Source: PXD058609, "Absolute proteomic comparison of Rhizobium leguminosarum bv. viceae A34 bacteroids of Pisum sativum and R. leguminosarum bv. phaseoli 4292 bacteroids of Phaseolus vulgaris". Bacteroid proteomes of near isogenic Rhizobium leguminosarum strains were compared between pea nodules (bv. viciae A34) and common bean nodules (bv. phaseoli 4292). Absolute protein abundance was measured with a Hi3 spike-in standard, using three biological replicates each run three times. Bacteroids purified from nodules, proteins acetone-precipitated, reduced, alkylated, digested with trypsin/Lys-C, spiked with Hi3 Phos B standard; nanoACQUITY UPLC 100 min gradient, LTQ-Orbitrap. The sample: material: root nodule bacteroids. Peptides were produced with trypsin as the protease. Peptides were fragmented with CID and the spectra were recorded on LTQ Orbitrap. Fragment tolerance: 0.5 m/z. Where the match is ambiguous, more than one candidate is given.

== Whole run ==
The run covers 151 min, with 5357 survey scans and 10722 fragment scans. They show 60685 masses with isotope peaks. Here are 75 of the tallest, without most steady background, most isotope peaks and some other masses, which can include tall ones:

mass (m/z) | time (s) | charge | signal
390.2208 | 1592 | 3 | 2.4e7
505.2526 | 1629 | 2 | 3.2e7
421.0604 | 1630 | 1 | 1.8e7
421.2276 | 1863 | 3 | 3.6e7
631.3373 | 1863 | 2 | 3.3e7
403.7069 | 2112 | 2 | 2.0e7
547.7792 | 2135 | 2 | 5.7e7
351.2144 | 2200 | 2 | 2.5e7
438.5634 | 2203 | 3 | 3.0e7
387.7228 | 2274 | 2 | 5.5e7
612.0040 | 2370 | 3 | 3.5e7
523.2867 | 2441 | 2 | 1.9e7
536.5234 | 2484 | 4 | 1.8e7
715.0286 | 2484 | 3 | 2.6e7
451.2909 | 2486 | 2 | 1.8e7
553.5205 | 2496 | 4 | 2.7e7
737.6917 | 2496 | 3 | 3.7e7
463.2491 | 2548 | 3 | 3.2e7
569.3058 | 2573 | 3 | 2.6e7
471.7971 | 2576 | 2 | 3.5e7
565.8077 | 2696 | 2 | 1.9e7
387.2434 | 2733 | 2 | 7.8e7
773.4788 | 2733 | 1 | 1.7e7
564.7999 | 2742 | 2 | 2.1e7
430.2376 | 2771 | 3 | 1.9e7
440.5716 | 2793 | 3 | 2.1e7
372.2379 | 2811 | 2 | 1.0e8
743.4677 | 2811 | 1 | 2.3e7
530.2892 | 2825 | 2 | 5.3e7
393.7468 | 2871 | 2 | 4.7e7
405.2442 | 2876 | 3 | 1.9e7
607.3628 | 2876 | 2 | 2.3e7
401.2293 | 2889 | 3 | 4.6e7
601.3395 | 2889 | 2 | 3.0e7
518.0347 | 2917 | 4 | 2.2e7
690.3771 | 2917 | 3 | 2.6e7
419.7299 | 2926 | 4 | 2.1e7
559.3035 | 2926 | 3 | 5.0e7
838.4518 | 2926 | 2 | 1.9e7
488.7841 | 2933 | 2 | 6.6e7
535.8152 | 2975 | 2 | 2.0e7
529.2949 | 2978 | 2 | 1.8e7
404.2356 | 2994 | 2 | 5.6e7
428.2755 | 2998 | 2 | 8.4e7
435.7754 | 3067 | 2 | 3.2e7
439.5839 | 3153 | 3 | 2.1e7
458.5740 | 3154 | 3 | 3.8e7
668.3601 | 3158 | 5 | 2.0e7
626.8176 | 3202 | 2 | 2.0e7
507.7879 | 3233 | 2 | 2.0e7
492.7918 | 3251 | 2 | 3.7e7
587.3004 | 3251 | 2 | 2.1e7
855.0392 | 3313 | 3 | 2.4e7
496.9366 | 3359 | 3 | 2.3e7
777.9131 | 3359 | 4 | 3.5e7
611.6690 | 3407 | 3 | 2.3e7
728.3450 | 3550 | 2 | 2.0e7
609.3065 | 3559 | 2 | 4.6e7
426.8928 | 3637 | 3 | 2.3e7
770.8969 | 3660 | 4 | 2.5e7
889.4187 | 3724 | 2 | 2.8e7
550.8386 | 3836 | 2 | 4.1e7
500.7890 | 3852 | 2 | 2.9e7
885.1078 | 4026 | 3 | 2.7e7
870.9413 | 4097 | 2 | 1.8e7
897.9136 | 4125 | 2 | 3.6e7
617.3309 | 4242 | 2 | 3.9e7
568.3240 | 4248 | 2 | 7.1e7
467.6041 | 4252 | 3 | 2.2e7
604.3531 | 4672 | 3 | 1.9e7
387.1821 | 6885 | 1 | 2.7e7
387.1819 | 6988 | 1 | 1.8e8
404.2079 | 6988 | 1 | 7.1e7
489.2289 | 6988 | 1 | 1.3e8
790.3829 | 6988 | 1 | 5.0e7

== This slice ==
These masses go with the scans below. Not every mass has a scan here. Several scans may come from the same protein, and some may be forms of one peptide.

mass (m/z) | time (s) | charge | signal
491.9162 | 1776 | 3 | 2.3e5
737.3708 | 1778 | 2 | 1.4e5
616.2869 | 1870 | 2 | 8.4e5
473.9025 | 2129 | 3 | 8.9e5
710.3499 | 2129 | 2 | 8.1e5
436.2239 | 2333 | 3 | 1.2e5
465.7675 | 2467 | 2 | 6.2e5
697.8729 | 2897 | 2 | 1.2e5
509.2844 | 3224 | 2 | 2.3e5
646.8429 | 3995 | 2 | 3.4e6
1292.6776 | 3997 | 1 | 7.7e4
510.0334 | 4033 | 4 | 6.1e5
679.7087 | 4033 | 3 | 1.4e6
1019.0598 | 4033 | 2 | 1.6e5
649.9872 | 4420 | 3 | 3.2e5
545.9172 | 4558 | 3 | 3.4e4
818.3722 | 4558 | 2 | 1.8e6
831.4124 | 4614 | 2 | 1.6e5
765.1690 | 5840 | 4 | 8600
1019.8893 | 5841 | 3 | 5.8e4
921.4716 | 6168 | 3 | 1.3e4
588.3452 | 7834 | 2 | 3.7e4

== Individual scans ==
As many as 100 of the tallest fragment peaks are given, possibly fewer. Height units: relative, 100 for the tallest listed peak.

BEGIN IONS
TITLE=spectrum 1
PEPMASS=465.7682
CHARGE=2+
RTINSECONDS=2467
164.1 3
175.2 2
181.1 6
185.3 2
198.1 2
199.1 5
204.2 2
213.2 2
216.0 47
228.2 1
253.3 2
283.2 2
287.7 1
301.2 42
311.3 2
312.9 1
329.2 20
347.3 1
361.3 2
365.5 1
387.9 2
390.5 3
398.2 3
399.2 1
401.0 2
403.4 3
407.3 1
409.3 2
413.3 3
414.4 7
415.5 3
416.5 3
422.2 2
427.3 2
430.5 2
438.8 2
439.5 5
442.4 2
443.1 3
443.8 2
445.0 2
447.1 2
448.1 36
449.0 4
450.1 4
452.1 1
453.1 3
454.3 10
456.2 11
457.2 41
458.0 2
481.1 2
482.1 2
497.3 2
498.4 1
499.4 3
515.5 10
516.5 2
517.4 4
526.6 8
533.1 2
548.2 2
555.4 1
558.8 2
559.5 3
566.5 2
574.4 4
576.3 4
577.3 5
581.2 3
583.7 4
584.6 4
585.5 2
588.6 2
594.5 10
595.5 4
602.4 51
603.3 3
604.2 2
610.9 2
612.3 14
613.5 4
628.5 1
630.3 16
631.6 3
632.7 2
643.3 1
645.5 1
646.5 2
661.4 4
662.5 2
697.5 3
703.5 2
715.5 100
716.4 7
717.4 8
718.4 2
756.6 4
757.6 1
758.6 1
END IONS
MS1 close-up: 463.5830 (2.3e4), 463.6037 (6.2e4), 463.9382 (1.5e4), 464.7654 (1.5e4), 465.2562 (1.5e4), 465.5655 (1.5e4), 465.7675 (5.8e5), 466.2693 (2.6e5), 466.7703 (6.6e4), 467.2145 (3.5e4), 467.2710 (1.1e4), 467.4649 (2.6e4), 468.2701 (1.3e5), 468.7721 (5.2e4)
First choice: SQLSTLPGK
How sure: high, 99%
Protein: phosphoglucomutase (alpha-D-glucose-1,6-bisphosphate-dependent) (GR204_17580, A0A6P0B7V6)
Peak labels: [(198.1, "b2-H2O"), (199.1, "b2-NH3"), (216.0, "b2"), (301.2, "y3 or a3"), (329.2, "b3"), (398.2, "b4-H2O"), (457.2, "p-H2O^2"), (515.5, "y5"), (516.5, "y5 M+1"), (517.4, "b5"), (602.4, "y6"), (603.3, "y6 M+1"), (612.3, "b6-H2O"), (630.3, "b6"), (697.5, "y7-H2O"), (715.5, "y7"), (716.4, "y7 M+1")]

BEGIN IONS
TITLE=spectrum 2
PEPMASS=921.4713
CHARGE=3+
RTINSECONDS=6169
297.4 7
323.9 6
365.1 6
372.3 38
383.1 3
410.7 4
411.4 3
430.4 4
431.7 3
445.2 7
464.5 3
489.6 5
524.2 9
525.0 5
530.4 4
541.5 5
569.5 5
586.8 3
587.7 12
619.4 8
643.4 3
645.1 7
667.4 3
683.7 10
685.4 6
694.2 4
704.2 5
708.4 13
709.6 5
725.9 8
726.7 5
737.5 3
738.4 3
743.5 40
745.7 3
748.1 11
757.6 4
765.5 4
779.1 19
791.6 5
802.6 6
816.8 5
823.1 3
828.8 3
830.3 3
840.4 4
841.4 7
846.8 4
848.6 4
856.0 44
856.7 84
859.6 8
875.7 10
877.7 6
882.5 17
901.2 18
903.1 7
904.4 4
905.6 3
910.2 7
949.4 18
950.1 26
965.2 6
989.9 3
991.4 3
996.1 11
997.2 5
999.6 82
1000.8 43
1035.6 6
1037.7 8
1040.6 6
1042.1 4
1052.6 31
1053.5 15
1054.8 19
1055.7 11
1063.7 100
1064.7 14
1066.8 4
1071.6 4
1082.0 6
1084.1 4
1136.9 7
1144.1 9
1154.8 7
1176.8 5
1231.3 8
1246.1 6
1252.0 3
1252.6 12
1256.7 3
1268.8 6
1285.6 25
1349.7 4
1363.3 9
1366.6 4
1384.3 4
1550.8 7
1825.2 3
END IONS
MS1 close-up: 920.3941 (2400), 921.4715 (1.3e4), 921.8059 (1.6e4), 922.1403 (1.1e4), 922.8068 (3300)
First choice: (-17.03)-QALDLLKTADC(+57.02)VYVTMVDPVSRER
How sure: high, 98%
Protein: Universal stress protein (GUK36_31595, A0A444I2L1)
Peak labels: [(372.3, "y6^2"), (411.4, "b4"), (524.2, "b5"), (619.4, "b6-H2O"), (743.5, "y6"), (765.5, "b7"), (840.4, "y7-H2O"), (848.6, "b8-H2O"), (856.0, "y14^2"), (949.4, "y16^2"), (999.6, "y17^2"), (1035.6, "b10-NH3"), (1052.6, "b10"), (1053.5, "b10 M+1"), (1054.8, "y18-H2O^2"), (1063.7, "y18^2"), (1176.8, "y20^2"), (1285.6, "b23-H2O^2"), (1550.8, "y13")]

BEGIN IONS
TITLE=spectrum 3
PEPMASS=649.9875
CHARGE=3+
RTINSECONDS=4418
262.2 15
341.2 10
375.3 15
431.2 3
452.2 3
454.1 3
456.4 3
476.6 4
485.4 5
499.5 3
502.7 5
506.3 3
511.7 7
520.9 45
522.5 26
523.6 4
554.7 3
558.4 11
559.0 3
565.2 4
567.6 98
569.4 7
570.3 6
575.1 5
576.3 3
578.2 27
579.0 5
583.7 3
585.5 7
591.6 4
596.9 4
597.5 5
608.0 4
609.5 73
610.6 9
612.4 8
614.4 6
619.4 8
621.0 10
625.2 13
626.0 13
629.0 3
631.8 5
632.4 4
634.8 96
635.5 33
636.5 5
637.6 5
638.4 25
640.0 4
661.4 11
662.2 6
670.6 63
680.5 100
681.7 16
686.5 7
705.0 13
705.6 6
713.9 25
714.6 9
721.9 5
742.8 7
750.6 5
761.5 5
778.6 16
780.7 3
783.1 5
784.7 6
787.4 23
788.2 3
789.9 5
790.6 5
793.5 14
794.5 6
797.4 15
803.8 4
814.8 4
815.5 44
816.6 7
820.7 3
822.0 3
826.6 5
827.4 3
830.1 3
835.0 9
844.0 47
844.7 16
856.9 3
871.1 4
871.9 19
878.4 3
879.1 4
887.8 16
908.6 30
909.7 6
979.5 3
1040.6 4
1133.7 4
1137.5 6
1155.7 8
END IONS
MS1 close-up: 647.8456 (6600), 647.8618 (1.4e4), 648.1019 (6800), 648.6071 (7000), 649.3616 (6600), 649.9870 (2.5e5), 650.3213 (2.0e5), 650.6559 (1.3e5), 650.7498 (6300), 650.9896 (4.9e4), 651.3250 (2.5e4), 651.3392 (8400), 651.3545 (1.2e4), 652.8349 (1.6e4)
First choice: ERVN(+0.98)GEEPGADIASFLSR
How sure: fairly high, 90%
Protein: Universal stress protein (GUK36_31595, A0A444I2L1)
Peak labels: [(262.2, "y2"), (375.3, "y3"), (485.4, "b9^2"), (520.9, "b10^2"), (522.5, "y4"), (523.6, "y4 M+1"), (558.4, "y11-H2O^2"), (567.6, "y11^2"), (578.2, "b11^2"), (609.5, "y5"), (610.6, "y5 M+1"), (626.0, "b12-H2O^2"), (634.8, "b12^2"), (661.4, "b13-H2O^2"), (670.6, "b13^2"), (680.5, "y6"), (686.5, "b6"), (705.0, "b14-H2O^2"), (713.9, "b14^2"), (778.6, "b15-H2O^2"), (787.4, "b15^2 or a7"), (793.5, "y7"), (794.5, "y7 M+1"), (797.4, "b7-H2O"), (815.5, "b7"), (816.6, "b7 M+1"), (835.0, "b16-H2O^2"), (844.0, "b16^2"), (887.8, "b17^2"), (908.6, "y8"), (909.7, "y8 M+1"), (979.5, "y9"), (1040.6, "b10"), (1133.7, "y11"), (1155.7, "b11")]

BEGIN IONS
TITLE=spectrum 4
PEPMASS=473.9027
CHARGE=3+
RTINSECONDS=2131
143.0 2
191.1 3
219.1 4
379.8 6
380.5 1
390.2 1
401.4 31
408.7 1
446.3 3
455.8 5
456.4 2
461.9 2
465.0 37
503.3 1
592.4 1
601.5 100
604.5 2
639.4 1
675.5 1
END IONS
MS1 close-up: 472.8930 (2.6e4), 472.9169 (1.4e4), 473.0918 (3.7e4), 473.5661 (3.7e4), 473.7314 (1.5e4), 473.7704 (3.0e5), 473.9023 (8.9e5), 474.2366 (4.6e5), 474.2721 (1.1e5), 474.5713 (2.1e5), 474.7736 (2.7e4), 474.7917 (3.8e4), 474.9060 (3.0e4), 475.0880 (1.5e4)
First choice: SMPTSGAADRVAEK
How sure: low, 60%
Competing matches: none of these - low, 40%
Protein: phosphoglucomutase (alpha-D-glucose-1,6-bisphosphate-dependent) (GR204_17580, A0A6P0B7V6), if the peptide is right
Peak labels: [(191.1, "a2"), (219.1, "b2"), (401.4, "y12^3"), (446.3, "y4"), (601.5, "y12^2")]

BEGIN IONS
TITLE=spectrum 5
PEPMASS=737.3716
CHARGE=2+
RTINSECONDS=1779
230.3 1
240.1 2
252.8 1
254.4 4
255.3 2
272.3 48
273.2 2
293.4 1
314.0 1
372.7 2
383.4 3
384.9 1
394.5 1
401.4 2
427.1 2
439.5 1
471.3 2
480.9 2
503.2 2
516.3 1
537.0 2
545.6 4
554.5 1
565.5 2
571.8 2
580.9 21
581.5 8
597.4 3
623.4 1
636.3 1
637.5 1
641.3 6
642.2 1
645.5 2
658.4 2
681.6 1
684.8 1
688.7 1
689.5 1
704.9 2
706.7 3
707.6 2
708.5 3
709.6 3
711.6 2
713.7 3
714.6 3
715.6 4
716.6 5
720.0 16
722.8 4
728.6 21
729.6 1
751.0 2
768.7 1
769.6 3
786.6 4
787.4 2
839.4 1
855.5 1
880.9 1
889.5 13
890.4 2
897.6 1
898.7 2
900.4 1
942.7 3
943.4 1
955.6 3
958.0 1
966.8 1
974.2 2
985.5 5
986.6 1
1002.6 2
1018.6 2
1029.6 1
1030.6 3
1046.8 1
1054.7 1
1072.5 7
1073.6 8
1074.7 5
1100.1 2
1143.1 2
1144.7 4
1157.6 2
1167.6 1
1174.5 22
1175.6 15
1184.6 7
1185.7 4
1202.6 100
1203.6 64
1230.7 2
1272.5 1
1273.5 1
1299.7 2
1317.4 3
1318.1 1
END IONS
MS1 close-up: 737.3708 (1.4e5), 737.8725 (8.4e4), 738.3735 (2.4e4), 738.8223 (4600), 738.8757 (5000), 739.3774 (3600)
First choice: AIEASSEQTREPR
How sure: high, 99%
Protein: Putative dehydrogenase (GGE66_003183, A0A7W9ZV87)
Peak labels: [(254.4, "y2-H2O"), (272.3, "y2"), (383.4, "y3-H2O"), (401.4, "y3"), (545.6, "y9^2"), (580.9, "y10^2"), (645.5, "y11^2"), (658.4, "y5"), (728.6, "p-H2O^2"), (769.6, "y6-NH3"), (786.6, "y6"), (787.4, "y6 M+1"), (889.5, "a9"), (1072.5, "y9-NH3"), (1073.6, "b10"), (1074.7, "b10 M+1"), (1174.5, "a11"), (1184.6, "b11-H2O"), (1202.6, "b11"), (1203.6, "b11 M+1"), (1299.7, "b12")]

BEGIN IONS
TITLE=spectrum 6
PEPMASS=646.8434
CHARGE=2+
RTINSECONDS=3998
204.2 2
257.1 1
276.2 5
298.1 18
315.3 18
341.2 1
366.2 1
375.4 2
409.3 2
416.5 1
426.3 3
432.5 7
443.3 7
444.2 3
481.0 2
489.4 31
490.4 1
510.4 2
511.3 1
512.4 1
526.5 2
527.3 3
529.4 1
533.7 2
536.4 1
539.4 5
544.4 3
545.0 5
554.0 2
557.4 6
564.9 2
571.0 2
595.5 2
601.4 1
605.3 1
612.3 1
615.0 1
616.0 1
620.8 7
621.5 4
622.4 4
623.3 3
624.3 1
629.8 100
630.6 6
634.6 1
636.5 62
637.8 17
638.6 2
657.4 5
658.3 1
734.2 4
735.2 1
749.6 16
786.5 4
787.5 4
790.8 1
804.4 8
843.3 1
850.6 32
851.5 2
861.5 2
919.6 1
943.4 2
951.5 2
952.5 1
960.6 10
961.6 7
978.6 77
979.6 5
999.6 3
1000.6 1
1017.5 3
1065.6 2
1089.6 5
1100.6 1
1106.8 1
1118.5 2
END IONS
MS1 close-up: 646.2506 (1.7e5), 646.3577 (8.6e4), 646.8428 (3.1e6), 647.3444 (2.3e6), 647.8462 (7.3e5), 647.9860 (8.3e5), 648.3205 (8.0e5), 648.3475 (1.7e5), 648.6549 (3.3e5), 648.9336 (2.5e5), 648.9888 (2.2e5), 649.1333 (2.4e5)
First choice: WQQTLFGGVTR
How sure: high, 99%
Protein: Universal stress protein (GUK36_31595, A0A444I2L1)
Peak labels: [(276.2, "y2"), (298.1, "b2-NH3"), (315.3, "b2"), (426.3, "b3-NH3"), (432.5, "y4"), (443.3, "b3"), (444.2, "b3 M+1"), (489.4, "y5"), (490.4, "y5 M+1"), (526.5, "b4-H2O"), (527.3, "b4-NH3"), (544.4, "b4"), (636.5, "y6"), (637.8, "p-H2O^2"), (657.4, "b5"), (658.3, "b5 M+1"), (749.6, "y7"), (786.5, "b6-H2O"), (804.4, "b6"), (850.6, "y8"), (851.5, "y8 M+1"), (861.5, "b7"), (960.6, "y9-H2O"), (978.6, "y9"), (979.6, "y9 M+1"), (999.6, "b9-H2O"), (1017.5, "b9")]

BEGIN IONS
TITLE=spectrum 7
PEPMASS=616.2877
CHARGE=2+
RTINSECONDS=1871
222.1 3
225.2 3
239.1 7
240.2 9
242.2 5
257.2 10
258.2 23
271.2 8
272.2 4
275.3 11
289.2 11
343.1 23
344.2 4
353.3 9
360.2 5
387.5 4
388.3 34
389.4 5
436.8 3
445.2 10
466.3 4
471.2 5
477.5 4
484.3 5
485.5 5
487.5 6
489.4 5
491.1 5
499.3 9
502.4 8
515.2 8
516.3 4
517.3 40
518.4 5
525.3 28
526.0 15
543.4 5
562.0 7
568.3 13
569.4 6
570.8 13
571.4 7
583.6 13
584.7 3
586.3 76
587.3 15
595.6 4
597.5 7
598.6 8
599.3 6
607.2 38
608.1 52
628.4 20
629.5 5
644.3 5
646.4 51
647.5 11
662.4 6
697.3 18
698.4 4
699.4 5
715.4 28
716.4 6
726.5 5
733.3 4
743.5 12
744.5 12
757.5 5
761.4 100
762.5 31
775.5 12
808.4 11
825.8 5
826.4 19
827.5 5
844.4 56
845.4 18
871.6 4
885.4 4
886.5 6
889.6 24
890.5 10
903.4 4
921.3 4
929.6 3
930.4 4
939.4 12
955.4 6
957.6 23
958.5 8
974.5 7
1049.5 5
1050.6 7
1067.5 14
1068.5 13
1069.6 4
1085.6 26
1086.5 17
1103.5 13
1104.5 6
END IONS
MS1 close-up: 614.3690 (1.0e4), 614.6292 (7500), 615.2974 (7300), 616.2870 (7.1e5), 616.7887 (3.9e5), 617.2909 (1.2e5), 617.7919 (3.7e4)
First choice: (-17.03)-QAC(+57.02)KDEELQK
How sure: high, 99%
Protein: Universal stress protein (GUK36_31595, A0A444I2L1)
Peak labels: [(257.2, "y2-H2O"), (258.2, "y2-NH3"), (275.3, "y2"), (343.1, "b3"), (388.3, "y3"), (389.4, "y3 M+1"), (445.2, "y7^2"), (471.2, "b4"), (499.3, "y4-H2O"), (517.3, "y4"), (518.4, "y4 M+1"), (525.3, "y8^2"), (568.3, "b5-H2O"), (586.3, "b5"), (587.3, "b5 M+1"), (607.2, "p-H2O^2"), (628.4, "y5-H2O"), (629.5, "y5-H2O M+1"), (646.4, "y5"), (647.5, "y5 M+1"), (697.3, "b6-H2O"), (715.4, "b6"), (716.4, "b6 M+1"), (743.5, "y6-H2O"), (761.4, "y6"), (762.5, "y6 M+1"), (826.4, "b7-H2O"), (844.4, "b7"), (845.4, "b7 M+1"), (889.6, "y7"), (890.5, "y7 M+1"), (939.4, "b8-H2O"), (957.6, "b8"), (958.5, "b8 M+1"), (1049.5, "y8"), (1067.5, "b9-H2O"), (1085.6, "b9"), (1086.5, "b9 M+1")]

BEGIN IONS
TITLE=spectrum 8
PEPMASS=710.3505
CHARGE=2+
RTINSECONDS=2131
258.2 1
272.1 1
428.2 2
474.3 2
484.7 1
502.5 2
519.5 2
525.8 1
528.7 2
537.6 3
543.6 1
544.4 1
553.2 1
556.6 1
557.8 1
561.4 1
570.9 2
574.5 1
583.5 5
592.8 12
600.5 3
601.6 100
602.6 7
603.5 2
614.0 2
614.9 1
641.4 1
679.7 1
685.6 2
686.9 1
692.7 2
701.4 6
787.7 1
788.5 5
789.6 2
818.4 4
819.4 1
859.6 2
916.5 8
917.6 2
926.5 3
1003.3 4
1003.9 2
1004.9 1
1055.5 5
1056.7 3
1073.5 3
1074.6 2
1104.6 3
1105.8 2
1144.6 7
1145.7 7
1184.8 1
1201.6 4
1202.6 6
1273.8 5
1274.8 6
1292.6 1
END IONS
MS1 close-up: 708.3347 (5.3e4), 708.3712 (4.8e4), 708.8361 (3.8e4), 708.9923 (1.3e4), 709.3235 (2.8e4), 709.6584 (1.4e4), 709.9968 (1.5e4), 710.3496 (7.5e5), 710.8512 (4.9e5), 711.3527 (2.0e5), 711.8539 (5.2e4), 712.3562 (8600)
First choice: SMPTSGAADRVAEK
How sure: high, 99%
Protein: phosphoglucomutase (alpha-D-glucose-1,6-bisphosphate-dependent) (GR204_17580, A0A6P0B7V6)
Peak labels: [(502.5, "y10^2"), (592.8, "y12-H2O^2 or y12-NH3^2"), (601.6, "y12^2"), (701.4, "p-H2O^2"), (788.5, "y7"), (789.6, "y7 M+1"), (818.4, "b9"), (819.4, "b9 M+1"), (916.5, "y9"), (917.6, "y9 M+1"), (1055.5, "b11-H2O"), (1073.5, "b11"), (1074.6, "b11 M+1"), (1104.6, "y11"), (1105.8, "y11 M+1"), (1144.6, "b12"), (1201.6, "y12"), (1273.8, "b13")]

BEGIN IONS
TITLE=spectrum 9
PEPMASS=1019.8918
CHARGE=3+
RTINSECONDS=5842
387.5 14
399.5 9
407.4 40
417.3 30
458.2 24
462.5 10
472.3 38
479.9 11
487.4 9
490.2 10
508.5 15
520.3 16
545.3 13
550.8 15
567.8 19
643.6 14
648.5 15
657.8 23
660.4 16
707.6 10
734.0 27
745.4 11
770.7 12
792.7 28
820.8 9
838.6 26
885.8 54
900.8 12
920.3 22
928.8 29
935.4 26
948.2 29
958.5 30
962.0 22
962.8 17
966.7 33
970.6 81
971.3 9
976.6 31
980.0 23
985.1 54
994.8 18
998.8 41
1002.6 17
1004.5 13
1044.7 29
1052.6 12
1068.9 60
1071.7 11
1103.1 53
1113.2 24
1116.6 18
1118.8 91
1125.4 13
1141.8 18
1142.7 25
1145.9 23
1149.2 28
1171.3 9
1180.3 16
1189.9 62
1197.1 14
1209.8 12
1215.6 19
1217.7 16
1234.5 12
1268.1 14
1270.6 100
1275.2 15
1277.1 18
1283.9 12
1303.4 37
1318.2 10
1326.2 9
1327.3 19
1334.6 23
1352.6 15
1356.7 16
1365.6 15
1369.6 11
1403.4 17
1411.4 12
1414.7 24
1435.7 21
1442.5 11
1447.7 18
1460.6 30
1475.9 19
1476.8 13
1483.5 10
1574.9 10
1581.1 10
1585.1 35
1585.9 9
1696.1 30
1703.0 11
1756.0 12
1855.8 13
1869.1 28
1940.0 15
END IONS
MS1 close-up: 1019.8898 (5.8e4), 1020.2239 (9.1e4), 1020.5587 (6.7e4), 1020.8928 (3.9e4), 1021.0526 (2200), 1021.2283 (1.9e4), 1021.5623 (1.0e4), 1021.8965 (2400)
First choice: GIFVTPSDSLAILAANANLAPGYSGGLAGIAR
How sure: fairly high, 90%
Protein: phosphoglucomutase (alpha-D-glucose-1,6-bisphosphate-dependent) (GR204_17580, A0A6P0B7V6)
Peak labels: [(417.3, "b4"), (487.4, "y5"), (935.4, "b19^2"), (970.6, "b20^2"), (1068.9, "y23-H2O^2"), (1118.8, "y12"), (1189.9, "y13"), (1270.6, "y27^2"), (1442.5, "b31^2"), (1756.0, "b18"), (1869.1, "b19"), (1940.0, "b20")]

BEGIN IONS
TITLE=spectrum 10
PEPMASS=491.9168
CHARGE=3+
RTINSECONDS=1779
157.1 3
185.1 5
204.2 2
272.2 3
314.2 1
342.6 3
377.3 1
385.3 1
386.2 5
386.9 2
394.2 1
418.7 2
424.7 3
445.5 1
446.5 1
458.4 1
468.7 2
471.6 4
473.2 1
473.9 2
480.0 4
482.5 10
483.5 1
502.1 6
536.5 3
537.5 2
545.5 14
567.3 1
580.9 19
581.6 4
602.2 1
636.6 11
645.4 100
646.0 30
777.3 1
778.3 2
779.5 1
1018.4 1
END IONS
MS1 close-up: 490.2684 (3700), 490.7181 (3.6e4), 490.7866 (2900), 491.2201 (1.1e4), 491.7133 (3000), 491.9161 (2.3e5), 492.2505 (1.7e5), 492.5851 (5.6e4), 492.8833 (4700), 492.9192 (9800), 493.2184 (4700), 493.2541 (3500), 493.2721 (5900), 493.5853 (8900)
Same neutral mass as scan 5, in a different charge state and at about the same time. The peaks in common include scan 5's y2, y9^2, y10^2 and y11^2.
First choice: AIEASSEQTREPR
How sure: high, 99%
Protein: Putative dehydrogenase (GGE66_003183, A0A7W9ZV87)
Peak labels: [(185.1, "b2"), (272.2, "y2"), (502.1, "y8^2"), (536.5, "y9-H2O^2"), (545.5, "y9^2"), (580.9, "y10^2"), (636.6, "y11-H2O^2"), (645.4, "y11^2")]

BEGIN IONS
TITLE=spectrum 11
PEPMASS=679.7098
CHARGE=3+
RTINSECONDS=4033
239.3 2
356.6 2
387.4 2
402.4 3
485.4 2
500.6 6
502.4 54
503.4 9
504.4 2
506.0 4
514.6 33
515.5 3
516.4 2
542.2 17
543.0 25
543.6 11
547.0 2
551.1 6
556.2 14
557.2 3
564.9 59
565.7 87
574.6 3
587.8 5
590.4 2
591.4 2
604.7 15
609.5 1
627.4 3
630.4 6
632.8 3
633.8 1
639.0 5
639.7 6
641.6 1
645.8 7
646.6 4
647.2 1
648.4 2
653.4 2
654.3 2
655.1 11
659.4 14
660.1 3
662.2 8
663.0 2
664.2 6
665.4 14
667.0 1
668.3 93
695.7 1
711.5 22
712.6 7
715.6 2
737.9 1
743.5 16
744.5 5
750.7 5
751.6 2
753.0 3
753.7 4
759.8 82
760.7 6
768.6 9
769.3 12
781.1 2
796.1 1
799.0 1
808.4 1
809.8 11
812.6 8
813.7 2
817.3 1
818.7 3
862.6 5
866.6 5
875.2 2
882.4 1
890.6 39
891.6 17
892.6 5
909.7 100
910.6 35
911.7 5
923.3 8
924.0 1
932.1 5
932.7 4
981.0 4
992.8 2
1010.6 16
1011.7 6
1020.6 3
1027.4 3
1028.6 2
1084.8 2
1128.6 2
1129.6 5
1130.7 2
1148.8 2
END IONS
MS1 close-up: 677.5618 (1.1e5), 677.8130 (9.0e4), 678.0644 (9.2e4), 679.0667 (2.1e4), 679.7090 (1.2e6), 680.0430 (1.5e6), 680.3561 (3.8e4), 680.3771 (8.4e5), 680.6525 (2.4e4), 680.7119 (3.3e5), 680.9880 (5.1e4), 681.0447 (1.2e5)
First choice: RVMDGALFHTPTPVIINR
How sure: high, 99%
Protein: Universal stress protein (GUK36_31595, A0A444I2L1)
Peak labels: [(402.4, "y3"), (502.4, "b4"), (503.4, "b4 M+1"), (514.6, "b9^2"), (556.2, "b10-H2O^2"), (564.9, "b10^2"), (574.6, "y10^2"), (604.7, "b11-H2O^2 or b11-NH3^2"), (630.4, "b6"), (655.1, "b12-H2O^2"), (711.5, "y6"), (743.5, "b7"), (744.5, "b7 M+1"), (768.6, "y14^2"), (809.8, "b15-H2O^2"), (812.6, "y7"), (813.7, "y7 M+1"), (818.7, "b15^2"), (875.2, "b16^2"), (890.6, "b8"), (909.7, "y8"), (910.6, "y8 M+1"), (1010.6, "y9"), (1011.7, "y9 M+1"), (1128.6, "b10")]

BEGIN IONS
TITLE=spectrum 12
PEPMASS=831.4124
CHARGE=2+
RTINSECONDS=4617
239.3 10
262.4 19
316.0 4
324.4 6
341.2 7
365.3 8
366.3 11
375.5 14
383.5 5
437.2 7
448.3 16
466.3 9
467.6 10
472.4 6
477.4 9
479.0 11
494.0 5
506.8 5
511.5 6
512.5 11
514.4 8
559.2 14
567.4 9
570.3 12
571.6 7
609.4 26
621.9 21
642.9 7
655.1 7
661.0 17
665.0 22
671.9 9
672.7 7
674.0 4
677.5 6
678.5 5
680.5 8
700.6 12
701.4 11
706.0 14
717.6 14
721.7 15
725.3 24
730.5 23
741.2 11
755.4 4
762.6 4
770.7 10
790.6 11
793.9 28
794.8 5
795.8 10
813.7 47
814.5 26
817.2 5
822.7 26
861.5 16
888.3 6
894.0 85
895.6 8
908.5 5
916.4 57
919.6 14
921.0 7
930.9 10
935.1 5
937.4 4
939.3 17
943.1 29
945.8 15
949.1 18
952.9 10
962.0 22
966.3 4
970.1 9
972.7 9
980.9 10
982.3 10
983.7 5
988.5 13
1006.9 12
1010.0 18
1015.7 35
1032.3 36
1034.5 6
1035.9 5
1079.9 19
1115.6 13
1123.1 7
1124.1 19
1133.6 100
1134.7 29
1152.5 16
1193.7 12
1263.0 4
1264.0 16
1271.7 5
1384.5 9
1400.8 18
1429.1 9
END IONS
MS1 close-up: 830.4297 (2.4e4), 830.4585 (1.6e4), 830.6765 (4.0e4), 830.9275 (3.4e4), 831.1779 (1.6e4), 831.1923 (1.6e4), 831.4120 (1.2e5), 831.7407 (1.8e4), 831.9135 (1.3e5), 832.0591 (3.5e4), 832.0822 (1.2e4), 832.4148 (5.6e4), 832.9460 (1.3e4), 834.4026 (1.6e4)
Relative to scan 3, the neutral mass is about 286.13 Da lighter. Shared peaks include that scan's y2, y3, y6, y8, y11 and y11^2.
First choice: VNGEEPGADIASFLSR
How sure: high, 99%
Protein: Universal stress protein (GUK36_31595, A0A444I2L1)
Peak labels: [(262.4, "y2"), (375.5, "y3"), (567.4, "y11^2"), (609.4, "y5 or b6-NH3"), (680.5, "y6"), (822.7, "p-H2O^2"), (908.5, "y8"), (1133.6, "y11"), (1134.7, "y11 M+1"), (1400.8, "b14")]

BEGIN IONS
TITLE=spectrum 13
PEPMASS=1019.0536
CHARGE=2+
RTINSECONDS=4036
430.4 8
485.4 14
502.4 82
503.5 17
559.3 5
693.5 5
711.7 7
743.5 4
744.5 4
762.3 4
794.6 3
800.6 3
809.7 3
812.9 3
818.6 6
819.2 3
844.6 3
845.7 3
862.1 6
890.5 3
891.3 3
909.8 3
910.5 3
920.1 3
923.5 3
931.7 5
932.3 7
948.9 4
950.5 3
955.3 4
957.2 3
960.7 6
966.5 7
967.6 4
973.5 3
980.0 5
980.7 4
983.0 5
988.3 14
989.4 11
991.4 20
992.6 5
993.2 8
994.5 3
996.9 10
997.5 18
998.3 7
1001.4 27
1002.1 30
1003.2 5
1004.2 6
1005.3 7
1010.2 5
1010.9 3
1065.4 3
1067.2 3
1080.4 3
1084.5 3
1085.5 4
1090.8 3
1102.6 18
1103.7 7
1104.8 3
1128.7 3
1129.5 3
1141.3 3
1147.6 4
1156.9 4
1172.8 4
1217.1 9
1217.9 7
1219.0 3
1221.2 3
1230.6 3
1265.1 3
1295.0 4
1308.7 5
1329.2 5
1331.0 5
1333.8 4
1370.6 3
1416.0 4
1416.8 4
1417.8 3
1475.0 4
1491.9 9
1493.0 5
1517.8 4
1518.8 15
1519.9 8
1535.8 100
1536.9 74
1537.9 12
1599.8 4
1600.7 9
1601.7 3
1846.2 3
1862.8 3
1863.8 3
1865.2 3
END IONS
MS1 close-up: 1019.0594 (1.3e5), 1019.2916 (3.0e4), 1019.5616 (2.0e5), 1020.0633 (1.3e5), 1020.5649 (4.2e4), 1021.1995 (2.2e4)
Same neutral mass as scan 11, at another charge and at about the same time. The peaks in common include that scan's b4, b7, b8 and b10.
First choice: RVMDGALFHTPTPVIINR
How sure: fairly high, 90%
Protein: Universal stress protein (GUK36_31595, A0A444I2L1)
Peak labels: [(485.4, "b4-NH3"), (502.4, "b4"), (503.5, "b4 M+1"), (559.3, "b5"), (693.5, "y6-H2O"), (743.5, "b7"), (890.5, "b8"), (1128.7, "b10"), (1147.6, "y10"), (1308.7, "b12-H2O"), (1518.8, "y14-NH3"), (1519.9, "y14-NH3 M+1"), (1535.8, "y14"), (1536.9, "y14 M+1")]

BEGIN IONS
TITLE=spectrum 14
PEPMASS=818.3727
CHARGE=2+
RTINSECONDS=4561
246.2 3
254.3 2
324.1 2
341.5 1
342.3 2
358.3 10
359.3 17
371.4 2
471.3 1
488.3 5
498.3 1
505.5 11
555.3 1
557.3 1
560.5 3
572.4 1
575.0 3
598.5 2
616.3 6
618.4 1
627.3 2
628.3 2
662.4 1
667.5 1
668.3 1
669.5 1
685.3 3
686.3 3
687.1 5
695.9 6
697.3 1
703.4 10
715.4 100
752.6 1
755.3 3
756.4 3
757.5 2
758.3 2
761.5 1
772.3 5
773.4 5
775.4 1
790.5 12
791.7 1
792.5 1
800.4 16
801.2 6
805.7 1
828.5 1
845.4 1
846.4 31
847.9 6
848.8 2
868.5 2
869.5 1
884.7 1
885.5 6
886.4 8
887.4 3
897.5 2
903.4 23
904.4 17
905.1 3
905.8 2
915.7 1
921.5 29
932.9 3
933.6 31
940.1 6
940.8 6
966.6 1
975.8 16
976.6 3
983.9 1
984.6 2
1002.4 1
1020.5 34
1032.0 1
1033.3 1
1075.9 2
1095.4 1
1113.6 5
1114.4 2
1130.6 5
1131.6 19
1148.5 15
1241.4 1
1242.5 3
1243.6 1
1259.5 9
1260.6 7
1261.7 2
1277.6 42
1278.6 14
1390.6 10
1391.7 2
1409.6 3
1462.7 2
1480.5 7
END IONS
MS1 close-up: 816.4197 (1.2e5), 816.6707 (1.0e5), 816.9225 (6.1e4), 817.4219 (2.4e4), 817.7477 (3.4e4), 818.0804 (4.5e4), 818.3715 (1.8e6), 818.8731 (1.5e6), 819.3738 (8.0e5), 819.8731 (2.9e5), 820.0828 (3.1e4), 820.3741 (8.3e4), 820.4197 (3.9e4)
First choice: NMIEQSSMPIFMAH
How sure: high, 99%
Protein: Universal stress protein (GUK36_31595, A0A444I2L1)
Peak labels: [(246.2, "b2"), (358.3, "y3"), (359.3, "b3"), (488.3, "b4"), (505.5, "y4"), (575.0, "y10^2"), (616.3, "b5"), (685.3, "b6-H2O"), (695.9, "y12^2"), (703.4, "b6"), (715.4, "y6"), (772.3, "b7-H2O"), (773.4, "b7-NH3"), (790.5, "b7"), (846.4, "y7"), (903.4, "b8-H2O"), (921.5, "b8"), (933.6, "y8"), (1020.5, "y9"), (1113.6, "b10-H2O"), (1130.6, "y10-H2O"), (1131.6, "b10"), (1148.5, "y10"), (1259.5, "y11-H2O"), (1277.6, "y11"), (1390.6, "y12"), (1409.6, "b12")]

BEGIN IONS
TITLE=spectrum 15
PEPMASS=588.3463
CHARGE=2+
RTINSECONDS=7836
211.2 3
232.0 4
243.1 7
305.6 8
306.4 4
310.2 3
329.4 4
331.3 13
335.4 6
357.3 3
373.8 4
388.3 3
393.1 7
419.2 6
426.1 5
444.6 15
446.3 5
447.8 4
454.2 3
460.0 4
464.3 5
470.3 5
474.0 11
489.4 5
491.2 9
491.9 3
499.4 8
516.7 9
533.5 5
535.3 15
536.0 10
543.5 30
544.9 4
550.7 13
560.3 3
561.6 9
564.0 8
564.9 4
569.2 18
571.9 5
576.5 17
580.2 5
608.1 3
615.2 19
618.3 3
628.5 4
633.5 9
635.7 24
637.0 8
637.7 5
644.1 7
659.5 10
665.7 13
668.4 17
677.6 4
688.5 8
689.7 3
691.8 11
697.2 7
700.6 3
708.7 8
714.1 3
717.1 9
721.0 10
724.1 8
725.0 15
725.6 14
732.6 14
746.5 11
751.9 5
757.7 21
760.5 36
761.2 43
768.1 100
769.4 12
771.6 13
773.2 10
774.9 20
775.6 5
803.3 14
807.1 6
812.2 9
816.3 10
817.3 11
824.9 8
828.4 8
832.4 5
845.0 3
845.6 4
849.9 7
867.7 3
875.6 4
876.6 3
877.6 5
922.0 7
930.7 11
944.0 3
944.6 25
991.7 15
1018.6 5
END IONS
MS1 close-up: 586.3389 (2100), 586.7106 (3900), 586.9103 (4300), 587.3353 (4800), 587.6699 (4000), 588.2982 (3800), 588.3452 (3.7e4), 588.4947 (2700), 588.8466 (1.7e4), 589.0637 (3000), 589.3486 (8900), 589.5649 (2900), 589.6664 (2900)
First choice: ALYADVVLVGR
How sure: high, 99%
Protein: Universal stress protein (GUK36_31595, A0A444I2L1)
Peak labels: [(331.3, "y3"), (444.6, "y4"), (543.5, "y5"), (633.5, "b6"), (732.6, "b7"), (757.7, "y7"), (845.6, "b8"), (944.6, "b9"), (991.7, "y9")]

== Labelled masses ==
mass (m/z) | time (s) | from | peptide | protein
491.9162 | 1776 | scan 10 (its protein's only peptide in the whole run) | AIEASSEQTREPR | Putative dehydrogenase (A0A7W9ZV87) (rests on one peptide)
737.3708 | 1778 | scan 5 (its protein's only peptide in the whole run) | AIEASSEQTREPR | Putative dehydrogenase (A0A7W9ZV87) (rests on one peptide)
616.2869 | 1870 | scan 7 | (-17.03)-QAC(+57.02)KDEELQK | Universal stress protein (A0A444I2L1)
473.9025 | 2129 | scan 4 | SMPTSGAADRVAEK (uncertain) | phosphoglucomutase (alpha-D-glucose-1,6-bisphosphate-dependent) (A0A6P0B7V6), if the peptide is right
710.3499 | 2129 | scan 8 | SMPTSGAADRVAEK | phosphoglucomutase (alpha-D-glucose-1,6-bisphosphate-dependent) (A0A6P0B7V6)
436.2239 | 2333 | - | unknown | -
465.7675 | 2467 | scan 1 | SQLSTLPGK | phosphoglucomutase (alpha-D-glucose-1,6-bisphosphate-dependent) (A0A6P0B7V6)
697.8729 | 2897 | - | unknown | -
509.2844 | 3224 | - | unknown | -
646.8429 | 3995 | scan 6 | WQQTLFGGVTR | Universal stress protein (A0A444I2L1)
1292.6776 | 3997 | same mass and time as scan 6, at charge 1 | WQQTLFGGVTR | Universal stress protein (A0A444I2L1)
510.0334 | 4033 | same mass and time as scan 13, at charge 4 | RVMDGALFHTPTPVIINR | Universal stress protein (A0A444I2L1)
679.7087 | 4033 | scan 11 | RVMDGALFHTPTPVIINR | Universal stress protein (A0A444I2L1)
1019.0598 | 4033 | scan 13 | RVMDGALFHTPTPVIINR | Universal stress protein (A0A444I2L1)
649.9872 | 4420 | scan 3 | ERVN(+0.98)GEEPGADIASFLSR | Universal stress protein (A0A444I2L1)
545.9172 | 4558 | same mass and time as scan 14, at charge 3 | NMIEQSSMPIFMAH | Universal stress protein (A0A444I2L1)
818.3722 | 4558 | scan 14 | NMIEQSSMPIFMAH | Universal stress protein (A0A444I2L1)
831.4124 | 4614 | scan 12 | VNGEEPGADIASFLSR | Universal stress protein (A0A444I2L1)
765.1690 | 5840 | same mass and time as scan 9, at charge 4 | GIFVTPSDSLAILAANANLAPGYSGGLAGIAR | phosphoglucomutase (alpha-D-glucose-1,6-bisphosphate-dependent) (A0A6P0B7V6)
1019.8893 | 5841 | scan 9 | GIFVTPSDSLAILAANANLAPGYSGGLAGIAR | phosphoglucomutase (alpha-D-glucose-1,6-bisphosphate-dependent) (A0A6P0B7V6)
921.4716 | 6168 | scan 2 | (-17.03)-QALDLLKTADC(+57.02)VYVTMVDPVSRER | Universal stress protein (A0A444I2L1)
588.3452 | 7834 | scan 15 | ALYADVVLVGR | Universal stress protein (A0A444I2L1)

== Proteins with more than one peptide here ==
- Scans 1, 8 and 9: 3 peptides of phosphoglucomutase (alpha-D-glucose-1,6-bisphosphate-dependent) (GR204_17580, A0A6P0B7V6). These scans cover residues 289-334 and 434-442 of its 543 residues. Scan 4 may belong here too.
- Scans 2, 3, 6, 7, 11, 12, 13, 14 and 15: 8 peptides of Universal stress protein (GUK36_31595, A0A444I2L1). These scans cover residues 105-143, 171-210 and 253-277 of its 277 residues.